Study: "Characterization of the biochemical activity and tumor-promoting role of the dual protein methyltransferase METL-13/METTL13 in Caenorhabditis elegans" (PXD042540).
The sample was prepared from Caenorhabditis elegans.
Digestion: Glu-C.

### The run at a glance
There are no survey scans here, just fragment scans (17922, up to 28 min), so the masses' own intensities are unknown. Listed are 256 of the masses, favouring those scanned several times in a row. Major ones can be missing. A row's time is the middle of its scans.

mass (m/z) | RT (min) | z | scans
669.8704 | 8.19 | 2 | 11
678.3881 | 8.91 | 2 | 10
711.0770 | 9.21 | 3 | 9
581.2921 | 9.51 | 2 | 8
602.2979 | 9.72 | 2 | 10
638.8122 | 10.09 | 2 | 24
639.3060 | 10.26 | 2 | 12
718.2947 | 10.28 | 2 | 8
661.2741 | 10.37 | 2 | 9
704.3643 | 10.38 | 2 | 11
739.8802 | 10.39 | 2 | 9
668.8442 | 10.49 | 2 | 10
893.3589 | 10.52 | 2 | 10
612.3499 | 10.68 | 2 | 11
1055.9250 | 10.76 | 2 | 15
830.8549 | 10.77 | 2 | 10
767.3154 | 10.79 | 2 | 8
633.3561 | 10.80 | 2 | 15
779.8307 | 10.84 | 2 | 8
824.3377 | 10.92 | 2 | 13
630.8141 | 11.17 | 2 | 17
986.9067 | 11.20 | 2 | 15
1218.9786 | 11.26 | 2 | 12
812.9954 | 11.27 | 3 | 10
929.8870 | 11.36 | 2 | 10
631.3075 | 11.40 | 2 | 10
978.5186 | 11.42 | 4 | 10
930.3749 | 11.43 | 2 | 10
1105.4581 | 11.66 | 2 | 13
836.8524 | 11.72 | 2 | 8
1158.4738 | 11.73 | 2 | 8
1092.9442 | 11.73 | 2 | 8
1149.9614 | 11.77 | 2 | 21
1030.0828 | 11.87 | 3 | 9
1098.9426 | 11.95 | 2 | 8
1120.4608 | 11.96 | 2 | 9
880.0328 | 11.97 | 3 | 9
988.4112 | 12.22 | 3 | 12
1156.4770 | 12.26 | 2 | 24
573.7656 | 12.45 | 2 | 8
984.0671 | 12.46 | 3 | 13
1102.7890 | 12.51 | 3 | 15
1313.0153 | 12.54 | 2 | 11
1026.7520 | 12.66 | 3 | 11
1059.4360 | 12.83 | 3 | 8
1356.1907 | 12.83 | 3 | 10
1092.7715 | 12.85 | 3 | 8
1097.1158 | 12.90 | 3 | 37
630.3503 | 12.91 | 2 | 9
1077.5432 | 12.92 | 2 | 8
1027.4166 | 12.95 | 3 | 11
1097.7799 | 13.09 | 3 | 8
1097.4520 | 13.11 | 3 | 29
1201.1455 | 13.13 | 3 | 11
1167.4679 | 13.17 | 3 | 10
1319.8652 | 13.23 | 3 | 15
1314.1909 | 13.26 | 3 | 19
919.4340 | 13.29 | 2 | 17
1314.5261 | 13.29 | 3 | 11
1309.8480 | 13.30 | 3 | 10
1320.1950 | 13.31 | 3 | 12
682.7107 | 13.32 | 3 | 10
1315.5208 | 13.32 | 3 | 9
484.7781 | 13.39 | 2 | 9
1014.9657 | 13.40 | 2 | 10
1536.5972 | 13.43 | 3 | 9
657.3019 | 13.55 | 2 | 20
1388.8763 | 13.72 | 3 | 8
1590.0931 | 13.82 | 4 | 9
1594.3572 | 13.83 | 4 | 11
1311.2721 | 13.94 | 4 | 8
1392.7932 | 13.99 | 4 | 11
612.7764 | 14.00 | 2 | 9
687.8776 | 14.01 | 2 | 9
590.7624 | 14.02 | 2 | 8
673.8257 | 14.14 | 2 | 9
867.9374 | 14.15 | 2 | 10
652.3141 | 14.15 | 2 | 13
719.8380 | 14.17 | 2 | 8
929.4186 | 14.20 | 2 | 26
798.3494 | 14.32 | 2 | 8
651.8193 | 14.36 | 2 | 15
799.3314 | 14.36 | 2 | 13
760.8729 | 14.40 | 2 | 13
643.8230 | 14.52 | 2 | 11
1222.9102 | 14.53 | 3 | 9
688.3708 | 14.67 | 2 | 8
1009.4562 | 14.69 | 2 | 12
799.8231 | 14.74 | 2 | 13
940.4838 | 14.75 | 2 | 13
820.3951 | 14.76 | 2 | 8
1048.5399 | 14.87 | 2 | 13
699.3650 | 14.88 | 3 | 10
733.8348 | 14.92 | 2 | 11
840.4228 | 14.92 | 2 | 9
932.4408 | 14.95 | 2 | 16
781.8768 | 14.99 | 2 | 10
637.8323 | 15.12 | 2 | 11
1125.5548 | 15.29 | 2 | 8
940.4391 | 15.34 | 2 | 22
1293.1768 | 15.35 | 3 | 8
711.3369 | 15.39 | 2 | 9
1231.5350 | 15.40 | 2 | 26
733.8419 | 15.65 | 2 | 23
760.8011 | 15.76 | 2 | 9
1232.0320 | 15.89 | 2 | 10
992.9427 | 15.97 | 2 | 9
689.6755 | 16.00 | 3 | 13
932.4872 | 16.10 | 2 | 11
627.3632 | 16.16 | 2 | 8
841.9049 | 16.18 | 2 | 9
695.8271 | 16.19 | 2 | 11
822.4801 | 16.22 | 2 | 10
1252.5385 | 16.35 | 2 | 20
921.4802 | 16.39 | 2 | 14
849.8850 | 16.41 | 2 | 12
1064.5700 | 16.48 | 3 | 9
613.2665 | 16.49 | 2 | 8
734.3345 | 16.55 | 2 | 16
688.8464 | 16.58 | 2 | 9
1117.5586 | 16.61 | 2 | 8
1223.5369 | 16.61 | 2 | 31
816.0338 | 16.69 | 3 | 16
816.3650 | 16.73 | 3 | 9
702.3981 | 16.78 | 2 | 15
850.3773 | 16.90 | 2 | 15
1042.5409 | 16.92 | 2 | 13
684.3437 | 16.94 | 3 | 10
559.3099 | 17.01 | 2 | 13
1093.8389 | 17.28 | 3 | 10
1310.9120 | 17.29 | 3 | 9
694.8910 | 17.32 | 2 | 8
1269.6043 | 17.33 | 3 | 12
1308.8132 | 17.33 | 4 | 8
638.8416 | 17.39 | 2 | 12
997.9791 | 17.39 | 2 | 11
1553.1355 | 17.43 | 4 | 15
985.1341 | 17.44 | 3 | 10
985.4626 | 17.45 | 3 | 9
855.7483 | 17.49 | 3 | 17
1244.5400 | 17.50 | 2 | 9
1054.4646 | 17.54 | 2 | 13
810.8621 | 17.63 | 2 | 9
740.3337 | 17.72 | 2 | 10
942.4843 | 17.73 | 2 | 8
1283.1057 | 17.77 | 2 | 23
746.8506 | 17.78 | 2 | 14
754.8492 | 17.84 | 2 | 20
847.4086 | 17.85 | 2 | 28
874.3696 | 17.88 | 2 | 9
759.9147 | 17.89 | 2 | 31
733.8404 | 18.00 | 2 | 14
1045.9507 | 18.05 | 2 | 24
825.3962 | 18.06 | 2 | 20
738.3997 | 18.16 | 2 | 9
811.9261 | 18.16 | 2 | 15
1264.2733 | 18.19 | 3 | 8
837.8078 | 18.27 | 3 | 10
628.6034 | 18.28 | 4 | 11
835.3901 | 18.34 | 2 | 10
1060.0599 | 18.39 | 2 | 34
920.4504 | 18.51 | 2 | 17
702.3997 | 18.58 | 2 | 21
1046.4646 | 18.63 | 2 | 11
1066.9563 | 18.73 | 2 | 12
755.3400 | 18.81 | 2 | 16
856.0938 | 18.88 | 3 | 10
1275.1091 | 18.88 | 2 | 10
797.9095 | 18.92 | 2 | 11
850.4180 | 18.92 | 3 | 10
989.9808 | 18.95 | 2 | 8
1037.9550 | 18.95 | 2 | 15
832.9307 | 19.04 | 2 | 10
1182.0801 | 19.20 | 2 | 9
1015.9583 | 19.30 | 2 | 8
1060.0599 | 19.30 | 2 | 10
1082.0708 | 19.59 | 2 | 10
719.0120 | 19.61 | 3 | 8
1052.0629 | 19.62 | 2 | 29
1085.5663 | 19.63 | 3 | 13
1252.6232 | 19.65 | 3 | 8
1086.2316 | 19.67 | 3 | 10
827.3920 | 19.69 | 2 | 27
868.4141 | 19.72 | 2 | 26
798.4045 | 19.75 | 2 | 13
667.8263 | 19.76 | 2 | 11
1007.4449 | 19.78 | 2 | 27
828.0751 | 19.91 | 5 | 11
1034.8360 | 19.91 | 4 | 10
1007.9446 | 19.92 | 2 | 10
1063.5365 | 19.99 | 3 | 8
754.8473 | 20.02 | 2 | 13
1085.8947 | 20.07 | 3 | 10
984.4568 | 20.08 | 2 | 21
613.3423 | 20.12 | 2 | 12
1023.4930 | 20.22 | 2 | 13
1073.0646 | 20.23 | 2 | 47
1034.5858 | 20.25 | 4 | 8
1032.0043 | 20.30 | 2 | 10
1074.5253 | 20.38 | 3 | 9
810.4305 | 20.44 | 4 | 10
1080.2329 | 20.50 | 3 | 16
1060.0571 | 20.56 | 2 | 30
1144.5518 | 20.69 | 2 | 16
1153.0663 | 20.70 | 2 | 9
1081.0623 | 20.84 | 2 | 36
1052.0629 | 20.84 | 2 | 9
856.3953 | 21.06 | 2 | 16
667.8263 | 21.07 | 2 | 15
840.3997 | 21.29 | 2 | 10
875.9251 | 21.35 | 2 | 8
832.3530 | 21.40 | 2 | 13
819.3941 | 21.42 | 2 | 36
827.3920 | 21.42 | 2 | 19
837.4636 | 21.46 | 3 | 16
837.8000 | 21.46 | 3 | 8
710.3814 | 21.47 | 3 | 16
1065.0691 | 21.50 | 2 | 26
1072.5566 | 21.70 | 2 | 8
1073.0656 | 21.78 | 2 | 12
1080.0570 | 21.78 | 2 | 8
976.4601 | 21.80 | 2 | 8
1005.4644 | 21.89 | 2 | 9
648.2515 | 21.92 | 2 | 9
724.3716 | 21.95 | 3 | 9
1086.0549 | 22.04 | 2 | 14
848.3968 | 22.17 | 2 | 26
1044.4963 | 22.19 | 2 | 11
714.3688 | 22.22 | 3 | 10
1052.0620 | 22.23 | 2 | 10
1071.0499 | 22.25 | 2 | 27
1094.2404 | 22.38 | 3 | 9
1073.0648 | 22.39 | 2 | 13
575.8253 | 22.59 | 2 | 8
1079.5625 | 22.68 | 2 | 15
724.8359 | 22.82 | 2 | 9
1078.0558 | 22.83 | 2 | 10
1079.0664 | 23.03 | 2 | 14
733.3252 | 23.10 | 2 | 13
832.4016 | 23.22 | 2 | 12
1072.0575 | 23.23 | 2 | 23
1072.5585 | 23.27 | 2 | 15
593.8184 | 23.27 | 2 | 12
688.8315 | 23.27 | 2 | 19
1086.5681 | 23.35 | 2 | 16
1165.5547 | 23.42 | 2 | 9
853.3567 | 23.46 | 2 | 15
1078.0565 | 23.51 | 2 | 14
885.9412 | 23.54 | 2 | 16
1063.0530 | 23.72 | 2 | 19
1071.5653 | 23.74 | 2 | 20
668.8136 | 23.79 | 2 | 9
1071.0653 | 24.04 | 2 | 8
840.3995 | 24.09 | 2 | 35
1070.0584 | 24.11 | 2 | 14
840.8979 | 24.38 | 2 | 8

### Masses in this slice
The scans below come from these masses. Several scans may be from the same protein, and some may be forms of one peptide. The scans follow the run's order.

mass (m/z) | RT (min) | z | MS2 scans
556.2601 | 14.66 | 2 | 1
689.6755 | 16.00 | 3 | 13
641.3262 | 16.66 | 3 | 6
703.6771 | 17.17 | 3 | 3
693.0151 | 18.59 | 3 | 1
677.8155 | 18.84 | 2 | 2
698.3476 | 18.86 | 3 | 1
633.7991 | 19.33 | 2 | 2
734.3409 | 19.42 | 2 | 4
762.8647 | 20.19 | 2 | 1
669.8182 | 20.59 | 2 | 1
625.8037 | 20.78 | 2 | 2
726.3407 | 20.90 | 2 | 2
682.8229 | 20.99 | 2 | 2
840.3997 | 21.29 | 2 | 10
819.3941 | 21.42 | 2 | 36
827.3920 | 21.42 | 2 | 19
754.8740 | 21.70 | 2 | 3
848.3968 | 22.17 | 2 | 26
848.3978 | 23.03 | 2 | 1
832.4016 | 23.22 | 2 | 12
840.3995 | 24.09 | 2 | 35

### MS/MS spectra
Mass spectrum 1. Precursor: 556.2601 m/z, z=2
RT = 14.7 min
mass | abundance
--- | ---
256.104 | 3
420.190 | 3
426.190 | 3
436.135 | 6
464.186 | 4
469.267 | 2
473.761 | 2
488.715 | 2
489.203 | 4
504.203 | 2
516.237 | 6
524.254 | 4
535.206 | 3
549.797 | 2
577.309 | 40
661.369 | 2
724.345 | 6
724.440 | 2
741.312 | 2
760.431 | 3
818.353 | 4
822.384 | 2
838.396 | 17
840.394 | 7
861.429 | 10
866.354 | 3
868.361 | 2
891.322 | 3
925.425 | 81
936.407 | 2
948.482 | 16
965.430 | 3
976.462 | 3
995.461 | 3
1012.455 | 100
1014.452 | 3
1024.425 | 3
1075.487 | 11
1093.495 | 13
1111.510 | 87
ID: VSSNM(+15.99)PWFK
P(correct): 99%
Fragment annotation:
577.309,y4
724.345,y5
818.353,b7
838.396,y6
861.429,y7-CH4SO
925.425,y7
965.430,b8
1012.455,y8

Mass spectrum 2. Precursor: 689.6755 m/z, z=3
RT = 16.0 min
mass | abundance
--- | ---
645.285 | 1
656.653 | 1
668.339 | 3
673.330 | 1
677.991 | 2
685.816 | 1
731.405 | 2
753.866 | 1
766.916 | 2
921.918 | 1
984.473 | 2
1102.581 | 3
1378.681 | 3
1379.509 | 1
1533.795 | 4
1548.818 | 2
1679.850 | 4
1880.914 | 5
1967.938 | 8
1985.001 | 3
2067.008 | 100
Against scan 1, this peptide measures about 955.50 Da heavier. Shifted by that mass: scan 1's y5 to 1679.850 (y13 here), y7 to 1880.914 (y15 here), y8 to 1967.938 (y16 here).
ID: VSSNM(+15.99)PWFKGWAVERKE
P(correct): 90%
Fragment annotation:
656.653,y16^3+
668.339,precursor-CH4SO^3+
731.405,y6
753.866,b13^2+
766.916,y12^2+
984.473,y16^2+
1102.581,y9
1679.850,y13
1880.914,y15
1967.938,y16
2067.008,precursor

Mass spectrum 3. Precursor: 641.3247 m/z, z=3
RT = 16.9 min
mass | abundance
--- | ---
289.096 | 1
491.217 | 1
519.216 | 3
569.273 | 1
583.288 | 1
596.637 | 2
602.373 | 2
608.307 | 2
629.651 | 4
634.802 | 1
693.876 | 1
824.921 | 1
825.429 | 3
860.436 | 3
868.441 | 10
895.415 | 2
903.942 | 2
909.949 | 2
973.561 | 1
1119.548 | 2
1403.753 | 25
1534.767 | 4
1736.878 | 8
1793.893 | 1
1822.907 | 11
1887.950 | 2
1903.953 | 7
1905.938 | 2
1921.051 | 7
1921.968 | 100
ID: VSSNMPWFKGWAVERK
P(correct): 90%
Fragment annotation:
519.216,b5
602.373,y5
608.307,y15^3+
693.876,y11-NH3^2+
824.921,y13^2+
868.441,y14^2+
973.561,y8
1403.753,y11
1822.907,y15
1921.968,precursor

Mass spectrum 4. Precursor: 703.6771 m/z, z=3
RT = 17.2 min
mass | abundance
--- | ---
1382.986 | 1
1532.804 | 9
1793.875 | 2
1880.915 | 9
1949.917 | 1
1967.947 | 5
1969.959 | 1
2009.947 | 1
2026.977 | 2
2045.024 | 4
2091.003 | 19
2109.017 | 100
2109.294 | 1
ID: (+42.01)-VSSNM(+15.99)PWFKGWAVERKE
P(correct): 35%
Fragment annotation:
1532.804,y12
1793.875,y14
1880.915,y15
1949.917,y16-H2O
1967.947,y16
2109.017,precursor

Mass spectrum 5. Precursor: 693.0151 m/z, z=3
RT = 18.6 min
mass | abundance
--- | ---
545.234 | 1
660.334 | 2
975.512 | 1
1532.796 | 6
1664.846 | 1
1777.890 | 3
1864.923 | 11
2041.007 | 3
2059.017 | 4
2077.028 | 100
ID: (+26.02)-VSSNMPWFKGWAVERKE
P(correct): 35%
Fragment annotation:
545.234,b5
1532.796,y12
1777.890,y14
1864.923,y15
2077.028,precursor

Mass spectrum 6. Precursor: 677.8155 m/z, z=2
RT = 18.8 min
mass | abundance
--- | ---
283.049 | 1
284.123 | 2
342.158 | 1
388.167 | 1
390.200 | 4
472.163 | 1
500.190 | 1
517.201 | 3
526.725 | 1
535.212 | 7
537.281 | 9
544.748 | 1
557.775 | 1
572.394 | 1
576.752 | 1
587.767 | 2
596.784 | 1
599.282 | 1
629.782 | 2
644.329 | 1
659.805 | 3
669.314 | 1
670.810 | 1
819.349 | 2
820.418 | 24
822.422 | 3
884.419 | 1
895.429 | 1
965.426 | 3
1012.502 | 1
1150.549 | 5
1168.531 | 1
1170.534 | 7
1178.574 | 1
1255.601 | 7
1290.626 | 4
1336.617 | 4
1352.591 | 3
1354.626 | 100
Relative to scan 1, this peptide measures about 243.11 Da heavier. Shared peaks include scan 1's b8. Moved by the same mass: scan 1's y4 to 820.418 (y6 here), y7 to 1168.531 (y9 here).
ID: VSSNM(+15.99)PWFKGW
P(correct): 99%
Fragment annotation:
517.201,b5-H2O
535.212,b5
537.281,y4
669.314,precursor-NH3^2+
820.418,y6
965.426,b8
1150.549,b10
1168.531,y9
1354.626,precursor

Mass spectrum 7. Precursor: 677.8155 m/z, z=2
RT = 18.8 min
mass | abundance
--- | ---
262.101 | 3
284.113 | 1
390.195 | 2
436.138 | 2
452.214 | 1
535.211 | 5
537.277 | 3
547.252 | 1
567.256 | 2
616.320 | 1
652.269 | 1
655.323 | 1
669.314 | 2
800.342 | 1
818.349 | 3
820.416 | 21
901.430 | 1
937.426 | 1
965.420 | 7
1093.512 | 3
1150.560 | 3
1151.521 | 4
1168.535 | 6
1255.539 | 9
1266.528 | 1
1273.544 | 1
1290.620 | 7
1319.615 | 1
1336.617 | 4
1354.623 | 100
Same precursor as scan 6 and at about the same time. Recurring here: scan 6's b5, b8, y4, y6 and y9.
ID: VSSNM(+15.99)PWFKGW
P(correct): 99%
Fragment annotation:
535.211,b5
537.277,y4
547.252,b9^2+
567.256,b10-NH3^2+
616.320,int PWFKG
669.314,precursor-NH3^2+
800.342,b7-H2O
818.349,b7
820.416,y6
937.426,a8
965.420,b8
1093.512,b9
1168.535,y9
1255.539,y10
1354.623,precursor

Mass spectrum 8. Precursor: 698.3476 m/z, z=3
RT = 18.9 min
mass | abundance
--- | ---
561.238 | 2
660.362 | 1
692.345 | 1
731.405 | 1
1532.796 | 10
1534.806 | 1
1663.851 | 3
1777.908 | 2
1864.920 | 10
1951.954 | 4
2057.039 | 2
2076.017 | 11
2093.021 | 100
ID: (+42.01)-VSSNMPWFKGWAVERKE
P(correct): 40%
Fragment annotation:
561.238,b5
660.362,y5
692.345,precursor-H2O^3+
731.405,y6
1532.796,y12
1663.851,y13
1777.908,y14
1864.920,y15
1951.954,y16
2093.021,precursor

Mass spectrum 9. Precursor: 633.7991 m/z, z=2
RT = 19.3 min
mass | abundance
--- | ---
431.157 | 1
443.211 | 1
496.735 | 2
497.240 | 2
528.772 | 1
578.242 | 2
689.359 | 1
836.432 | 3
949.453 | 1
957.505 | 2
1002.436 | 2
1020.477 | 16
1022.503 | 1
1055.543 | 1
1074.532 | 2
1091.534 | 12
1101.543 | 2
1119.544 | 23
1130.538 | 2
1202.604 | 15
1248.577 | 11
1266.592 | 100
ID: M(+15.99)PWFKGWAVE
P(correct): 99%
Fragment annotation:
578.242,b4
689.359,y6
836.432,y7
949.453,b7
1020.477,b8
1022.503,y8
1055.543,b9-CH4SO
1101.543,b9-H2O
1119.544,b9
1266.592,precursor

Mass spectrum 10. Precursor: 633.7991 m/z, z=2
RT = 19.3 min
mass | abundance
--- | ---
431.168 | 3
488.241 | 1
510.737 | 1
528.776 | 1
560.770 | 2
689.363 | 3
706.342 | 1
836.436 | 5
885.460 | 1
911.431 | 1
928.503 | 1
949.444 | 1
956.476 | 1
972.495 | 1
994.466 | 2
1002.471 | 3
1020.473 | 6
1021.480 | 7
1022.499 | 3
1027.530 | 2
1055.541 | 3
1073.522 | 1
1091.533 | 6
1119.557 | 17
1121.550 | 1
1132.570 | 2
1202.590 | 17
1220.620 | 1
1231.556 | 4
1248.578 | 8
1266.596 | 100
Same precursor as scan 9 and at about the same time. Shared peaks include scan 9's b7, b8, b9, y6, y7 and y8.
ID: M(+15.99)PWFKGWAVE
P(correct): 99%
Fragment annotation:
431.168,b3
510.737,b8^2+
689.363,y6
706.342,b5
836.436,y7
949.444,b7
956.476,b8-CH4SO
1002.471,b8-H2O
1020.473,b8
1021.480,b8 iso1
1022.499,y8
1055.541,b9-CH4SO
1119.557,b9
1266.596,precursor

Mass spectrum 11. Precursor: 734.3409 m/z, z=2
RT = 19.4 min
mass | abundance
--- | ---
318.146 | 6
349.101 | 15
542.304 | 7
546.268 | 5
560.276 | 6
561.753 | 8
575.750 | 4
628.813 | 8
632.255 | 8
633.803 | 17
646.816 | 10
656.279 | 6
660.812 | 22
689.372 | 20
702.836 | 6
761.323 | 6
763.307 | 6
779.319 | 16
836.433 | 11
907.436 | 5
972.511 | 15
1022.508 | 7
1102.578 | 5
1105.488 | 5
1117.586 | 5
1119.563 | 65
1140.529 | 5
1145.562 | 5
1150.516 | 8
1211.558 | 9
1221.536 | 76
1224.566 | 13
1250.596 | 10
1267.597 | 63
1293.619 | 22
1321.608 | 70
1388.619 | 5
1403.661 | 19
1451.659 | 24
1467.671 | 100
Compared with scan 9, this peptide measures about 201.08 Da heavier. The peaks in common include scan 9's y6, y7 and y8. Shifted by that mass: that scan's b4 to 779.319 (b6 here), b7 to 1150.516 (b9 here), b8 to 1221.536 (b10 here).
ID: SNM(+15.99)PWFKGWAVE
P(correct): 99%
Fragment annotation:
560.276,y9^2+
632.255,b5
633.803,y10^2+
660.812,b11^2+
689.372,y6
779.319,b6
836.433,y7
1022.508,y8
1119.563,y9
1150.516,b9
1221.536,b10
1467.671,precursor

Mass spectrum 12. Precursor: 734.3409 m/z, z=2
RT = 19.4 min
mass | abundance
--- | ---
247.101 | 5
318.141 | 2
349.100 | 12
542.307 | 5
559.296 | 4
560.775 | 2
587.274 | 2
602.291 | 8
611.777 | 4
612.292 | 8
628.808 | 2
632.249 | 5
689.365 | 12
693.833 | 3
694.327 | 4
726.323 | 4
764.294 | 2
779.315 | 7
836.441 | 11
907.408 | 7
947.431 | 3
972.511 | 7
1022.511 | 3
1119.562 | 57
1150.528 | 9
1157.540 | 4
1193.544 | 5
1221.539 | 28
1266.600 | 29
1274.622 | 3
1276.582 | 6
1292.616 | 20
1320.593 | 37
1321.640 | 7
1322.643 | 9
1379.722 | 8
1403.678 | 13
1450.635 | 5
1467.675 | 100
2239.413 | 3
Same precursor as scan 11 and at about the same time. The peaks in common include that scan's b5, b6, b9, b10, y6, y7, y8 and y9.
ID: SNM(+15.99)PWFKGWAVE
P(correct): 99%
Fragment annotation:
632.249,b5
689.365,y6
779.315,b6
836.441,y7
907.408,b7
1022.511,y8
1119.562,y9
1150.528,b9
1221.539,b10
1266.600,y10
1292.616,a11
1320.593,b11
1467.675,precursor

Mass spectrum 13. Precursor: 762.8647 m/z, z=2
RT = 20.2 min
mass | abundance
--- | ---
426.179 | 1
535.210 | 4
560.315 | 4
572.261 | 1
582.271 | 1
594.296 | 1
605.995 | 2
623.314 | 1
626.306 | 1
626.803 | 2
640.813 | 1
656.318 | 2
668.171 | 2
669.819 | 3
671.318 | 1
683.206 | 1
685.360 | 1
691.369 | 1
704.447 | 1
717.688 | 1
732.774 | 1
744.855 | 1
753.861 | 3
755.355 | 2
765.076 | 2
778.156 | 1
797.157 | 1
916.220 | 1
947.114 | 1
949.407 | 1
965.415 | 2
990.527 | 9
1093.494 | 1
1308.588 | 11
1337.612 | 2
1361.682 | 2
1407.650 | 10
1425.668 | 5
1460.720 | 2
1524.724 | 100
Against scan 6, the neutral mass is about 170.10 Da heavier. Recurring here: that scan's b5 and b8. Moved by the same mass: scan 6's y6 to 990.527 (y8 here).
ID: VSSNM(+15.99)PWFKGWAV
P(correct): 99%
Fragment annotation:
535.210,b5
560.315,y5
626.306,y10^2+
669.819,y11^2+
753.861,precursor-H2O^2+
965.415,b8
990.527,y8
1093.494,b9
1407.650,b12
1425.668,y12
1524.724,precursor

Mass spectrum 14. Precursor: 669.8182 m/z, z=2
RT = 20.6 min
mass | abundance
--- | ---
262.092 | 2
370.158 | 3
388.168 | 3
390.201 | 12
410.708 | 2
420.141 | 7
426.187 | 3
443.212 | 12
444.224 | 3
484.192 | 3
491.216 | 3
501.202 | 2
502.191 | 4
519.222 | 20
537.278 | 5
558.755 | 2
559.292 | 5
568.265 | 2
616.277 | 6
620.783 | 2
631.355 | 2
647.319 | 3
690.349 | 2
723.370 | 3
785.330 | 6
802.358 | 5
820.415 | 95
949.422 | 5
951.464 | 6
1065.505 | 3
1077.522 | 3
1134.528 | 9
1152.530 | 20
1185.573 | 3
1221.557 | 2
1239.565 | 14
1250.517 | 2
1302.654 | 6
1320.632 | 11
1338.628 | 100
Compared with scan 6, this peptide measures about 15.99 Da lighter. Recurring here: that scan's y4 and y6. Shifted by that mass: scan 6's b5 to 519.222, b8 to 949.422, y9 to 1152.530.
ID: VSSNMPWFKGW
P(correct): 99%
Fragment annotation:
410.708,y6^2+
502.191,b5-NH3
519.222,b5
537.278,y4
568.265,y9-NH3^2+
616.277,b6
723.370,y5
785.330,b7-NH3
802.358,b7
820.415,y6
949.422,b8
951.464,y7
1065.505,y8
1077.522,b9
1134.528,b10
1152.530,y9
1221.557,y10-H2O
1239.565,y10
1338.628,precursor

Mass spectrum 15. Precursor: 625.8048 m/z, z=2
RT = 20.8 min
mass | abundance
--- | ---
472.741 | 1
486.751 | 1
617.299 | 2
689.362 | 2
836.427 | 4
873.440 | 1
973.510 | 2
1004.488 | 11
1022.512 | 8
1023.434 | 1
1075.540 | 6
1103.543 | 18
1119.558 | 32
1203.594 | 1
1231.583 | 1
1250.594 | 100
Relative to scan 9, the neutral mass is about 15.99 Da lighter. Recurring here: that scan's y6, y7 and y8. Shifted by that mass: scan 9's b8 to 1004.488, b9 to 1103.543.
ID: MPWFKGWAVE
P(correct): 99%
Fragment annotation:
617.299,precursor-NH3^2+
689.362,y6
836.427,y7
1004.488,b8
1022.512,y8
1103.543,b9
1119.558,y9
1250.594,precursor

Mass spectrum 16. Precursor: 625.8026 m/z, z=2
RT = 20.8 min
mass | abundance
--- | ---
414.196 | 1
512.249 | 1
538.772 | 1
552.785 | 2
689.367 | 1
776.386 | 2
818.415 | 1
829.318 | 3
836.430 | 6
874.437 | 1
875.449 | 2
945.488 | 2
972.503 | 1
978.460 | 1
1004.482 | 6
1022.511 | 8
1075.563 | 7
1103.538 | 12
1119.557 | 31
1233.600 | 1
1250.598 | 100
Same precursor as scan 15 and at about the same time. The peaks in common include that scan's b8, b9, y6, y7, y8 and y9.
ID: MPWFKGWAVE
P(correct): 99%
Fragment annotation:
689.367,y6
818.415,y7-H2O
836.430,y7
1004.482,b8
1022.511,y8
1103.538,b9
1119.557,y9
1250.598,precursor

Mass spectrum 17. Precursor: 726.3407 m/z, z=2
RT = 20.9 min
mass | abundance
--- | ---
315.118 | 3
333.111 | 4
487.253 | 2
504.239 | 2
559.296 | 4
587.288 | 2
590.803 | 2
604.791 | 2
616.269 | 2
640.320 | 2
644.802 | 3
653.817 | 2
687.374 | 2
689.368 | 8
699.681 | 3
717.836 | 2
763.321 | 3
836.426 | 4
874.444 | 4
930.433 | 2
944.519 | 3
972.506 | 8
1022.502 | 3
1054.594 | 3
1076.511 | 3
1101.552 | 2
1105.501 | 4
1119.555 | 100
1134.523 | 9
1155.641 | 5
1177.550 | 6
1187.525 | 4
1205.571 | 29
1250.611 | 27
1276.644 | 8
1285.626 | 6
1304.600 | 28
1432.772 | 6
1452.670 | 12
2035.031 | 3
Compared with scan 11, this peptide measures about 16.00 Da lighter. Shared peaks include scan 11's y6, y7, y8 and y9. Moved by the same mass: that scan's b6 to 763.321, b9 to 1134.523.
ID: SNMPWFKGWAVE
P(correct): 99%
Fragment annotation:
315.118,b3-H2O
504.239,y4
689.368,y6
717.836,precursor-NH3^2+
763.321,b6
836.426,y7
930.433,b8-H2O
1022.502,y8
1101.552,y9-H2O
1119.555,y9
1134.523,b9
1177.550,a10
1187.525,b10-H2O
1205.571,b10
1250.611,y10
1304.600,b11

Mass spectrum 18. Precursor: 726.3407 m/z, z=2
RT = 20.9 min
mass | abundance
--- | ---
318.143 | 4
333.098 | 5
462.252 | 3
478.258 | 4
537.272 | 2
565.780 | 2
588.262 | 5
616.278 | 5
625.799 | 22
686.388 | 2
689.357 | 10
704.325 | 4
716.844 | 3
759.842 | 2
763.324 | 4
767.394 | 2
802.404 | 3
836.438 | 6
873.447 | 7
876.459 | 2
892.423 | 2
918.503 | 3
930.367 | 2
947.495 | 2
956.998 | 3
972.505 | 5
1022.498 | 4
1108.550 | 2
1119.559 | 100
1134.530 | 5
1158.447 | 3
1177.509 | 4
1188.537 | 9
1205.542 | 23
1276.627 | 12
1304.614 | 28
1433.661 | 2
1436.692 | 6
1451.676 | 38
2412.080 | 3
Same precursor as scan 17 and at about the same time. Shared peaks include that scan's b6, b9, b11, y6, y7, y8 and y9.
ID: SNMPWFKGWAVE
P(correct): 99%
Fragment annotation:
625.799,y10^2+
689.357,y6
763.324,b6
836.438,y7
1022.498,y8
1119.559,y9
1134.530,b9
1188.537,b10-NH3
1205.542,b10
1276.627,a11
1304.614,b11
1451.676,precursor

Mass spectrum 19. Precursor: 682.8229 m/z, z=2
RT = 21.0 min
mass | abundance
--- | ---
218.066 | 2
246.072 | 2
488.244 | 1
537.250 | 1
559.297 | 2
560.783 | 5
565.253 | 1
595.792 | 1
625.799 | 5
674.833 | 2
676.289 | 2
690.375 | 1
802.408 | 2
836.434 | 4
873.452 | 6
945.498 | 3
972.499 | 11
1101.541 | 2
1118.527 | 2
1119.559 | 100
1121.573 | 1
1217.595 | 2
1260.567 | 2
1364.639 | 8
Compared with scan 17, the neutral mass is about 87.04 Da lighter. Shared peaks include that scan's y7 and y9. Moved by the same mass: scan 17's b6 to 676.289 (b5 here), b10 to 1118.527 (b9 here).
ID: NMPWFKGWAVE
P(correct): 99%
Fragment annotation:
625.799,y10^2+
676.289,b5
802.408,int PWFKGW
836.434,y7
1101.541,y9-H2O
1118.527,b9
1119.559,y9
1217.595,b10
1364.639,precursor

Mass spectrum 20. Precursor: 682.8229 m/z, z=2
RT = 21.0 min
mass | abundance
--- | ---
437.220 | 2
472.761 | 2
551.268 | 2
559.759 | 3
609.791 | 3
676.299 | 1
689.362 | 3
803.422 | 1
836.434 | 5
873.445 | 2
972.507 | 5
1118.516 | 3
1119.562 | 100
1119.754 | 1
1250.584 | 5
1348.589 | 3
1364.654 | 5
Same precursor as scan 19 and at about the same time. Recurring here: scan 19's b5, b9, y7 and y9.
ID: NMPWFKGWAVE
P(correct): 99%
Fragment annotation:
559.759,b9^2+
676.299,b5
689.362,y6
836.434,y7
1118.516,b9
1119.562,y9
1250.584,y10
1364.654,precursor

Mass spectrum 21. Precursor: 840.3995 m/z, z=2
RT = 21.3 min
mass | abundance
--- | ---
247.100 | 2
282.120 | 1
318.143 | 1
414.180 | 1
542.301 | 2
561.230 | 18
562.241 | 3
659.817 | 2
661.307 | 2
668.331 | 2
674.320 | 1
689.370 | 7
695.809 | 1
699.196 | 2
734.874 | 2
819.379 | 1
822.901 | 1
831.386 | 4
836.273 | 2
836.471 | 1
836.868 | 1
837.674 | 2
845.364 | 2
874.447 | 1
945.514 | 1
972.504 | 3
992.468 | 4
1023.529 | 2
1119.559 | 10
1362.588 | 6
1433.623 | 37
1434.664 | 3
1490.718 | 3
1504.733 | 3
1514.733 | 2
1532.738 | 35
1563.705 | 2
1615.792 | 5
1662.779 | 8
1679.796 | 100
ID: (+26.02)-VSSNM(+15.99)PWFKGWAVE
P(correct): 35%
Fragment annotation:
561.230,b5
689.370,y6
831.386,precursor-H2O^2+
1119.559,y9
1504.733,a13
1514.733,b13-H2O
1532.738,b13
1679.796,precursor

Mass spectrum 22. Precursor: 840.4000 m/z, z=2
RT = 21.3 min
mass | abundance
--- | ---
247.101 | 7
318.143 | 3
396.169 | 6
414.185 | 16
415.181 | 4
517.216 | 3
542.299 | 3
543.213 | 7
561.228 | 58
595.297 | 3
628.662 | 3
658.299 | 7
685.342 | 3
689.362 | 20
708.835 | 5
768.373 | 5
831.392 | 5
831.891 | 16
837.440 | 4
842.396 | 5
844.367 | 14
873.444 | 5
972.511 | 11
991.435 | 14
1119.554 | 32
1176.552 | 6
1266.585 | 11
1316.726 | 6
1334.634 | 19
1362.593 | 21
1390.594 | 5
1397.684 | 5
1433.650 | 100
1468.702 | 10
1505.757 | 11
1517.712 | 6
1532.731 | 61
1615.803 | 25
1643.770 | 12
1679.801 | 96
Compared with scan 11, the neutral mass is about 212.12 Da heavier. Shared peaks include that scan's y6 and y9. Shifted by that mass: that scan's b5 to 844.367 (b7 here), b6 to 991.435 (b8 here), b10 to 1433.650 (b12 here).
ID: (+26.02)-VSSNM(+15.99)PWFKGWAVE
P(correct): 85%
Fragment annotation:
543.213,b5-H2O
561.228,b5
658.299,b6
689.362,y6
708.835,b12-NH3^2+
831.392,precursor-H2O^2+
831.891,precursor-NH3^2+
844.367,b7
991.435,b8
1119.554,y9
1176.552,b10
1266.585,y10
1433.650,b12
1532.731,b13

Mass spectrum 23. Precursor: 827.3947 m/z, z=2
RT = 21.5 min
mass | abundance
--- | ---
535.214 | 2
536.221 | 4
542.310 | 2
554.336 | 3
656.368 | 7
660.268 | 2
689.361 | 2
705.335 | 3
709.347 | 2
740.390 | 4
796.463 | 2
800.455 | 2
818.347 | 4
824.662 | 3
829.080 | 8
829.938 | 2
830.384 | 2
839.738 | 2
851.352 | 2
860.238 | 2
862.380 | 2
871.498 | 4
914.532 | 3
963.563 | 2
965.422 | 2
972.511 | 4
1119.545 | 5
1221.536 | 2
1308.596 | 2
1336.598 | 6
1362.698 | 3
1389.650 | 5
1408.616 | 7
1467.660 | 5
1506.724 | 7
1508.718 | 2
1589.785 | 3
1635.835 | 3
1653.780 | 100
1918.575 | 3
Compared with scan 22, the neutral mass is about 26.01 Da lighter. Recurring here: scan 22's y6 and y9. Shifted by that mass: scan 22's b5 to 535.214, b7 to 818.347, b8 to 965.422, b13 to 1506.724.
ID: VSSNM(+15.99)PWFKGWAVE
P(correct): 90%
Fragment annotation:
535.214,b5
689.361,y6
818.347,b7
965.422,b8
1119.545,y9
1336.598,b11
1389.650,b12-H2O
1467.660,y12
1506.724,b13

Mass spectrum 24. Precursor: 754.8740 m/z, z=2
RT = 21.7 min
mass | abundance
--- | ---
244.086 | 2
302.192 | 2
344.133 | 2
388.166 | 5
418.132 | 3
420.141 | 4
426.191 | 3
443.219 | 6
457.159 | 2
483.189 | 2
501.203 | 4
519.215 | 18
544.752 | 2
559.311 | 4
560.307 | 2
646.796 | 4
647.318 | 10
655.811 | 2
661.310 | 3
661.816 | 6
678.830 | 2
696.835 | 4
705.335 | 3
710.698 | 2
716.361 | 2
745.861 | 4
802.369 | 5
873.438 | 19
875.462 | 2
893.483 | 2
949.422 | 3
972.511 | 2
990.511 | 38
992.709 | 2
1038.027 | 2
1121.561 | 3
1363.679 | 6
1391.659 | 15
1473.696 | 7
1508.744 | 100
Compared with scan 13, this peptide measures about 15.98 Da lighter. Shared peaks include scan 13's y8. Moved by the same mass, divided by the ion's charge: scan 13's b8 to 949.422, b12 to 1391.659, y11^2+ to 661.816.
ID: VSSNMPWFKGWAV
P(correct): 99%
Fragment annotation:
501.203,b5-H2O
519.215,b5
661.816,y11^2+
696.835,y12-NH3^2+
705.335,y12^2+
745.861,precursor-H2O^2+
802.369,b7
893.483,y7
949.422,b8
990.511,y8
1121.561,y9
1391.659,b12

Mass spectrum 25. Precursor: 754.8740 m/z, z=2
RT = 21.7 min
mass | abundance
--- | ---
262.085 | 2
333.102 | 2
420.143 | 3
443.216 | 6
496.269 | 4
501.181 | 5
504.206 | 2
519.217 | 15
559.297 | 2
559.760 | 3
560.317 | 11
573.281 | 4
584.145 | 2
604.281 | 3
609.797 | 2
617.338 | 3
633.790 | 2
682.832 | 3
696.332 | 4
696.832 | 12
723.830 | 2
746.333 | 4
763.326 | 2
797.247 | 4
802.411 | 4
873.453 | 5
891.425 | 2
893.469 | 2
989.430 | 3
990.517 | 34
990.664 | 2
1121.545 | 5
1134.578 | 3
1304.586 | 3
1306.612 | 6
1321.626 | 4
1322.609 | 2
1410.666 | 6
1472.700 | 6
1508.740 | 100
Same precursor as scan 24 and at about the same time. Shared peaks include that scan's b5, y7, y8 and y9.
ID: VSSNMPWFKGWAV
P(correct): 99%
Fragment annotation:
519.217,b5
559.297,int PWFK
560.317,y5
609.797,y10-NH3^2+
696.332,b12^2+
696.832,y12-NH3^2+
893.469,y7
990.517,y8
1121.545,y9
1322.609,y11

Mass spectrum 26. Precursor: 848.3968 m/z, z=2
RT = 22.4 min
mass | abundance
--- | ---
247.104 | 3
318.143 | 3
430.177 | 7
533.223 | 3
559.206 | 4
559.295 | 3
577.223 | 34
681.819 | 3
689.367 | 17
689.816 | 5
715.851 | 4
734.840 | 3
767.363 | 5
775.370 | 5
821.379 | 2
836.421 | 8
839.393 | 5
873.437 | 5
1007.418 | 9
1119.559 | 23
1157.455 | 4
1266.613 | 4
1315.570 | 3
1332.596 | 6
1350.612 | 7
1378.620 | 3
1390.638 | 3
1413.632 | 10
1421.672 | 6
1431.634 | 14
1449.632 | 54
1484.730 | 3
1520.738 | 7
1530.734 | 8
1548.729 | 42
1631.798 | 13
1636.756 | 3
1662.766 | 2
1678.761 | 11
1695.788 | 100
ID: (+42.01)-VSSNM(+15.99)PWFKGWAVE
P(correct): 35%
Fragment annotation:
577.223,b5
681.819,y11-H2O^2+
689.367,y6
689.816,b11^2+
836.421,y7
839.393,precursor-H2O^2+
1007.418,b8
1119.559,y9
1266.613,y10
1378.620,b11
1431.634,b12-H2O
1484.730,b13-CH4SO
1520.738,a13
1530.734,b13-H2O
1548.729,b13
1695.788,precursor

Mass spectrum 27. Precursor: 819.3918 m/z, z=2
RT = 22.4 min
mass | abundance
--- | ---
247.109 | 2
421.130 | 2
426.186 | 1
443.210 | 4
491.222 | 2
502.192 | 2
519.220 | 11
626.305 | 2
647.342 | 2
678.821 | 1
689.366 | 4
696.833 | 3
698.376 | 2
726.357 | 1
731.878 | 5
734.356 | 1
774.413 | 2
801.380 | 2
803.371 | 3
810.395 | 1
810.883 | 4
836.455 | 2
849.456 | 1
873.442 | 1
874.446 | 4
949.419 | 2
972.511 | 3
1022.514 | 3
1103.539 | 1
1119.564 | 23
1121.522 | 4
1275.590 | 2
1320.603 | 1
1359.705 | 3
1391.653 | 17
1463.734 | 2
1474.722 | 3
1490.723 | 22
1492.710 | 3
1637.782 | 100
Compared with scan 23, the neutral mass is about 16.01 Da lighter. Recurring here: that scan's y6 and y9. Shifted by that mass: scan 23's b5 to 519.220, b8 to 949.419, b11 to 1320.603, b13 to 1490.723.
ID: VSSNMPWFKGWAVE
P(correct): 90%
Fragment annotation:
502.192,b5-NH3
519.220,b5
689.366,y6
810.395,precursor-H2O^2+
810.883,precursor-NH3^2+
949.419,b8
1022.514,y8
1119.564,y9
1320.603,b11
1391.653,b12
1490.723,b13
1637.782,precursor

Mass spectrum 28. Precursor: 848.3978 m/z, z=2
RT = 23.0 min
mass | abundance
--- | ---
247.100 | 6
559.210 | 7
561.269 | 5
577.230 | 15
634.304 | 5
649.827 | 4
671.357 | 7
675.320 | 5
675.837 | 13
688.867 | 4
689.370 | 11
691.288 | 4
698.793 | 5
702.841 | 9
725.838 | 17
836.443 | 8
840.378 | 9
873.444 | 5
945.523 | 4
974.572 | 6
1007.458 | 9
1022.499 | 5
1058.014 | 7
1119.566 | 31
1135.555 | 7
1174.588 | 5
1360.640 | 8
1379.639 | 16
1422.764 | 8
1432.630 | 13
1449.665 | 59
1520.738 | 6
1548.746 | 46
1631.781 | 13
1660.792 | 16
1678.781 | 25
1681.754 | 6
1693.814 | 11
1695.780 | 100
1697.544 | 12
Compared with scan 23, the neutral mass is about 42.01 Da heavier. Recurring here: that scan's y6 and y9. Moved by the same mass: that scan's b5 to 577.230, b13 to 1548.746.
ID: (+42.01)-VSSNM(+15.99)PWFKGWAVE
P(correct): 80%
Fragment annotation:
559.210,b5-H2O
561.269,y5
577.230,b5
671.357,y6-H2O
689.370,y6
725.838,y12-NH3^2+
836.443,y7
1022.499,y8
1119.566,y9
1360.640,b11-H2O
1432.630,b12-NH3
1449.665,b12
1520.738,a13
1548.746,b13
1695.780,precursor

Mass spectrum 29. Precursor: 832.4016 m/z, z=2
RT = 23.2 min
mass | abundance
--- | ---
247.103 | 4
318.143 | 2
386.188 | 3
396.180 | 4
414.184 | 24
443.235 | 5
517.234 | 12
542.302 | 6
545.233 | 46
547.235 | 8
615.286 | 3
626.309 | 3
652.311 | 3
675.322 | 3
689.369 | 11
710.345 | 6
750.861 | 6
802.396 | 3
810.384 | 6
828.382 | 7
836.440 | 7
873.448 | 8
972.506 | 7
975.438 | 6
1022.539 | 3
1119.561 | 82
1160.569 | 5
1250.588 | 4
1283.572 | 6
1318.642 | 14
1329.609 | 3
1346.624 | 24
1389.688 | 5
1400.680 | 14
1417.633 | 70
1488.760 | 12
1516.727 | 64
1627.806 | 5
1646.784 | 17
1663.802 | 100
Against scan 22, this peptide measures about 16.00 Da lighter. Shared peaks include scan 22's y6 and y9. Moved by the same mass: scan 22's b5 to 545.233, b7 to 828.382, b8 to 975.438, b10 to 1160.569, b13 to 1516.727.
ID: (+26.02)-VSSNMPWFKGWAVE
P(correct): 85%
Fragment annotation:
396.180,b4-H2O
545.233,b5
689.369,y6
828.382,b7
836.440,y7
975.438,b8
1119.561,y9
1160.569,b10
1250.588,y10
1318.642,a11
1329.609,b11-NH3
1346.624,b11
1516.727,b13
1663.802,precursor

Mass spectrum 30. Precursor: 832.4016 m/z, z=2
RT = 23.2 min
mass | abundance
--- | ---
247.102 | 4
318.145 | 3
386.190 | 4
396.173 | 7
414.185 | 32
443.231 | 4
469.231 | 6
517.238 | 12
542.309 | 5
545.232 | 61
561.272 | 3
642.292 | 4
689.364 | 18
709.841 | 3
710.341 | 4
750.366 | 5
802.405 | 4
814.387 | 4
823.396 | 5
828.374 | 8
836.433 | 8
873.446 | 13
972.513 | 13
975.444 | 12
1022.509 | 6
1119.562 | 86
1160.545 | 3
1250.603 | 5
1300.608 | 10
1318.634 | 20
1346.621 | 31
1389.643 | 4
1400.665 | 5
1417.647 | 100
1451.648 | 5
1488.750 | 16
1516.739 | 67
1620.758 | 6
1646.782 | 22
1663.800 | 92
The same precursor as scan 29 and at about the same time. Shared peaks include scan 29's b8, b10, b11, b13, y6, y7, y9 and y10.
ID: (+26.02)-VSSNMPWFKGWAVE
P(correct): 85%
Fragment annotation:
545.232,b5
561.272,y5
642.292,b6
689.364,y6
750.366,b13-NH3^2+
802.405,int PWFKGW
823.396,precursor-H2O^2+
828.374,b7
836.433,y7
975.444,b8
1022.509,y8
1119.562,y9
1160.545,b10
1250.603,y10
1318.634,a11
1346.621,b11
1400.665,b12-NH3
1417.647,b12
1488.750,a13
1516.739,b13
1663.800,precursor

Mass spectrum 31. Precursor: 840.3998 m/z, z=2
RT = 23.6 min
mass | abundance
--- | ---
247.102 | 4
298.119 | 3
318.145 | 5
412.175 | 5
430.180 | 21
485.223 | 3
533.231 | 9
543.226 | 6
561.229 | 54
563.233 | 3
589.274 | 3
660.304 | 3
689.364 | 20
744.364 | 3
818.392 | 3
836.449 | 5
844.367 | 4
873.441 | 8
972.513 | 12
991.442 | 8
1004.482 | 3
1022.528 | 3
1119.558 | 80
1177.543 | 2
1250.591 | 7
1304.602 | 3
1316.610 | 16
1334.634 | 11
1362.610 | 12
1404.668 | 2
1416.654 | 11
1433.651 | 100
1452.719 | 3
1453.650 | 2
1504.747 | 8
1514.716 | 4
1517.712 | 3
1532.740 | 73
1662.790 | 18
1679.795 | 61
Relative to scan 27, the neutral mass is about 42.02 Da heavier. Recurring here: that scan's y6, y8 and y9. Shifted by that mass: scan 27's b5 to 561.229, b8 to 991.442, b11 to 1362.610, b12 to 1433.651, b13 to 1532.740.
ID: (+42.01)-VSSNMPWFKGWAVE
P(correct): 80%
Fragment annotation:
412.175,b4-H2O
543.226,b5-H2O
561.229,b5
689.364,y6
844.367,b7
991.442,b8
1004.482,y8-H2O
1022.528,y8
1119.558,y9
1250.591,y10
1334.634,a11
1362.610,b11
1416.654,b12-NH3
1433.651,b12
1504.747,a13
1514.716,b13-H2O
1532.740,b13
1679.795,precursor

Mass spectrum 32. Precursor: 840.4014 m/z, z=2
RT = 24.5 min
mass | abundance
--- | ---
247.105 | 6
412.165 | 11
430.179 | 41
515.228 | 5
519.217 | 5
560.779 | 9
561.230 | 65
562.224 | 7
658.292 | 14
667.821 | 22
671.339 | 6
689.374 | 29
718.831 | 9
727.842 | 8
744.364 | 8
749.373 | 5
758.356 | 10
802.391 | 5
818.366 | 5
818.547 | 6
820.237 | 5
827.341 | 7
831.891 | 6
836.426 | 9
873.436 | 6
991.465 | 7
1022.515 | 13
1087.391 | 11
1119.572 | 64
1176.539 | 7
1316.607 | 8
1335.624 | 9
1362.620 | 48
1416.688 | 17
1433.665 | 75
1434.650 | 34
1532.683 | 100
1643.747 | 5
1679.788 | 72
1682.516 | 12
Relative to scan 27, the neutral mass is about 42.02 Da heavier. Recurring here: that scan's y6, y8 and y9. Moved by the same mass: scan 27's b5 to 561.230, b11 to 1362.620, b12 to 1433.665.
ID: (+42.01)-VSSNMPWFKGWAVE
P(correct): 80%
Fragment annotation:
561.230,b5
658.292,b6
671.339,y6-H2O
689.374,y6
758.356,b13-NH3^2+
827.341,b7-NH3
831.891,precursor-NH3^2+
836.426,y7
1022.515,y8
1119.572,y9
1176.539,b10
1362.620,b11
1433.665,b12
1434.650,y12-NH3
1679.788,precursor

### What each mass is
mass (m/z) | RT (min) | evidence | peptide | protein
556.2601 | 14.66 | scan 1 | VSSNM(+15.99)PWFK | eef-1A.1
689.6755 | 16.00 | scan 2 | VSSNM(+15.99)PWFKGWAVERKE | eef-1A.1
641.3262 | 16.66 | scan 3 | VSSNMPWFKGWAVERK | eef-1A.1
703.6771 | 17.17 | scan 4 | (+42.01)-VSSNM(+15.99)PWFKGWAVERKE (only a guess) | eef-1A.1, if the peptide is right
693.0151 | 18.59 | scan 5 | (+26.02)-VSSNMPWFKGWAVERKE (only a guess) | eef-1A.1, if the peptide is right
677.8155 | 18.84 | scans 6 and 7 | VSSNM(+15.99)PWFKGW | eef-1A.1
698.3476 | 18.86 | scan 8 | (+42.01)-VSSNMPWFKGWAVERKE (only a guess) | eef-1A.1, if the peptide is right
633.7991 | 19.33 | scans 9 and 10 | M(+15.99)PWFKGWAVE | eef-1A.1
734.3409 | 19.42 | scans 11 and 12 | SNM(+15.99)PWFKGWAVE | eef-1A.1
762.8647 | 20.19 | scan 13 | VSSNM(+15.99)PWFKGWAV | eef-1A.1
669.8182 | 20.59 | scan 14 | VSSNMPWFKGW | eef-1A.1
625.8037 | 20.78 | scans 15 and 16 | MPWFKGWAVE | eef-1A.1
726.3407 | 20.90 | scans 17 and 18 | SNMPWFKGWAVE | eef-1A.1
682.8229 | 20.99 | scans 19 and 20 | NMPWFKGWAVE | eef-1A.1
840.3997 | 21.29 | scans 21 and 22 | (+26.02)-VSSNM(+15.99)PWFKGWAVE | eef-1A.1
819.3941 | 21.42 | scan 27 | VSSNMPWFKGWAVE | eef-1A.1
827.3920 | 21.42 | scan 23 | VSSNM(+15.99)PWFKGWAVE | eef-1A.1
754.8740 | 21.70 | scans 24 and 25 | VSSNMPWFKGWAV | eef-1A.1
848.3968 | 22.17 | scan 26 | (+42.01)-VSSNM(+15.99)PWFKGWAVE (only a guess) | eef-1A.1, if the peptide is right
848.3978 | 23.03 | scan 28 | (+42.01)-VSSNM(+15.99)PWFKGWAVE (uncertain) | eef-1A.1, if the peptide is right
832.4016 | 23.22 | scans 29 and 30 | (+26.02)-VSSNMPWFKGWAVE | eef-1A.1
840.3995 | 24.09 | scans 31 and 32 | (+42.01)-VSSNMPWFKGWAVE (uncertain) | eef-1A.1, if the peptide is right

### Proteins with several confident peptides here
- Scans 1, 2, 3, 6, 7, 9, 10, 11, 12, 13, 14, 15, 16, 17, 18, 19, 20, 22, 23, 24, 25, 27, 29 and 30: 9 peptides of Elongation factor 1-alpha (eef-1A.1, P53013). These scans cover residues 204-220 of its 463 residues. Scans 4, 5, 8, 21, 26, 28, 31 and 32 may belong here too.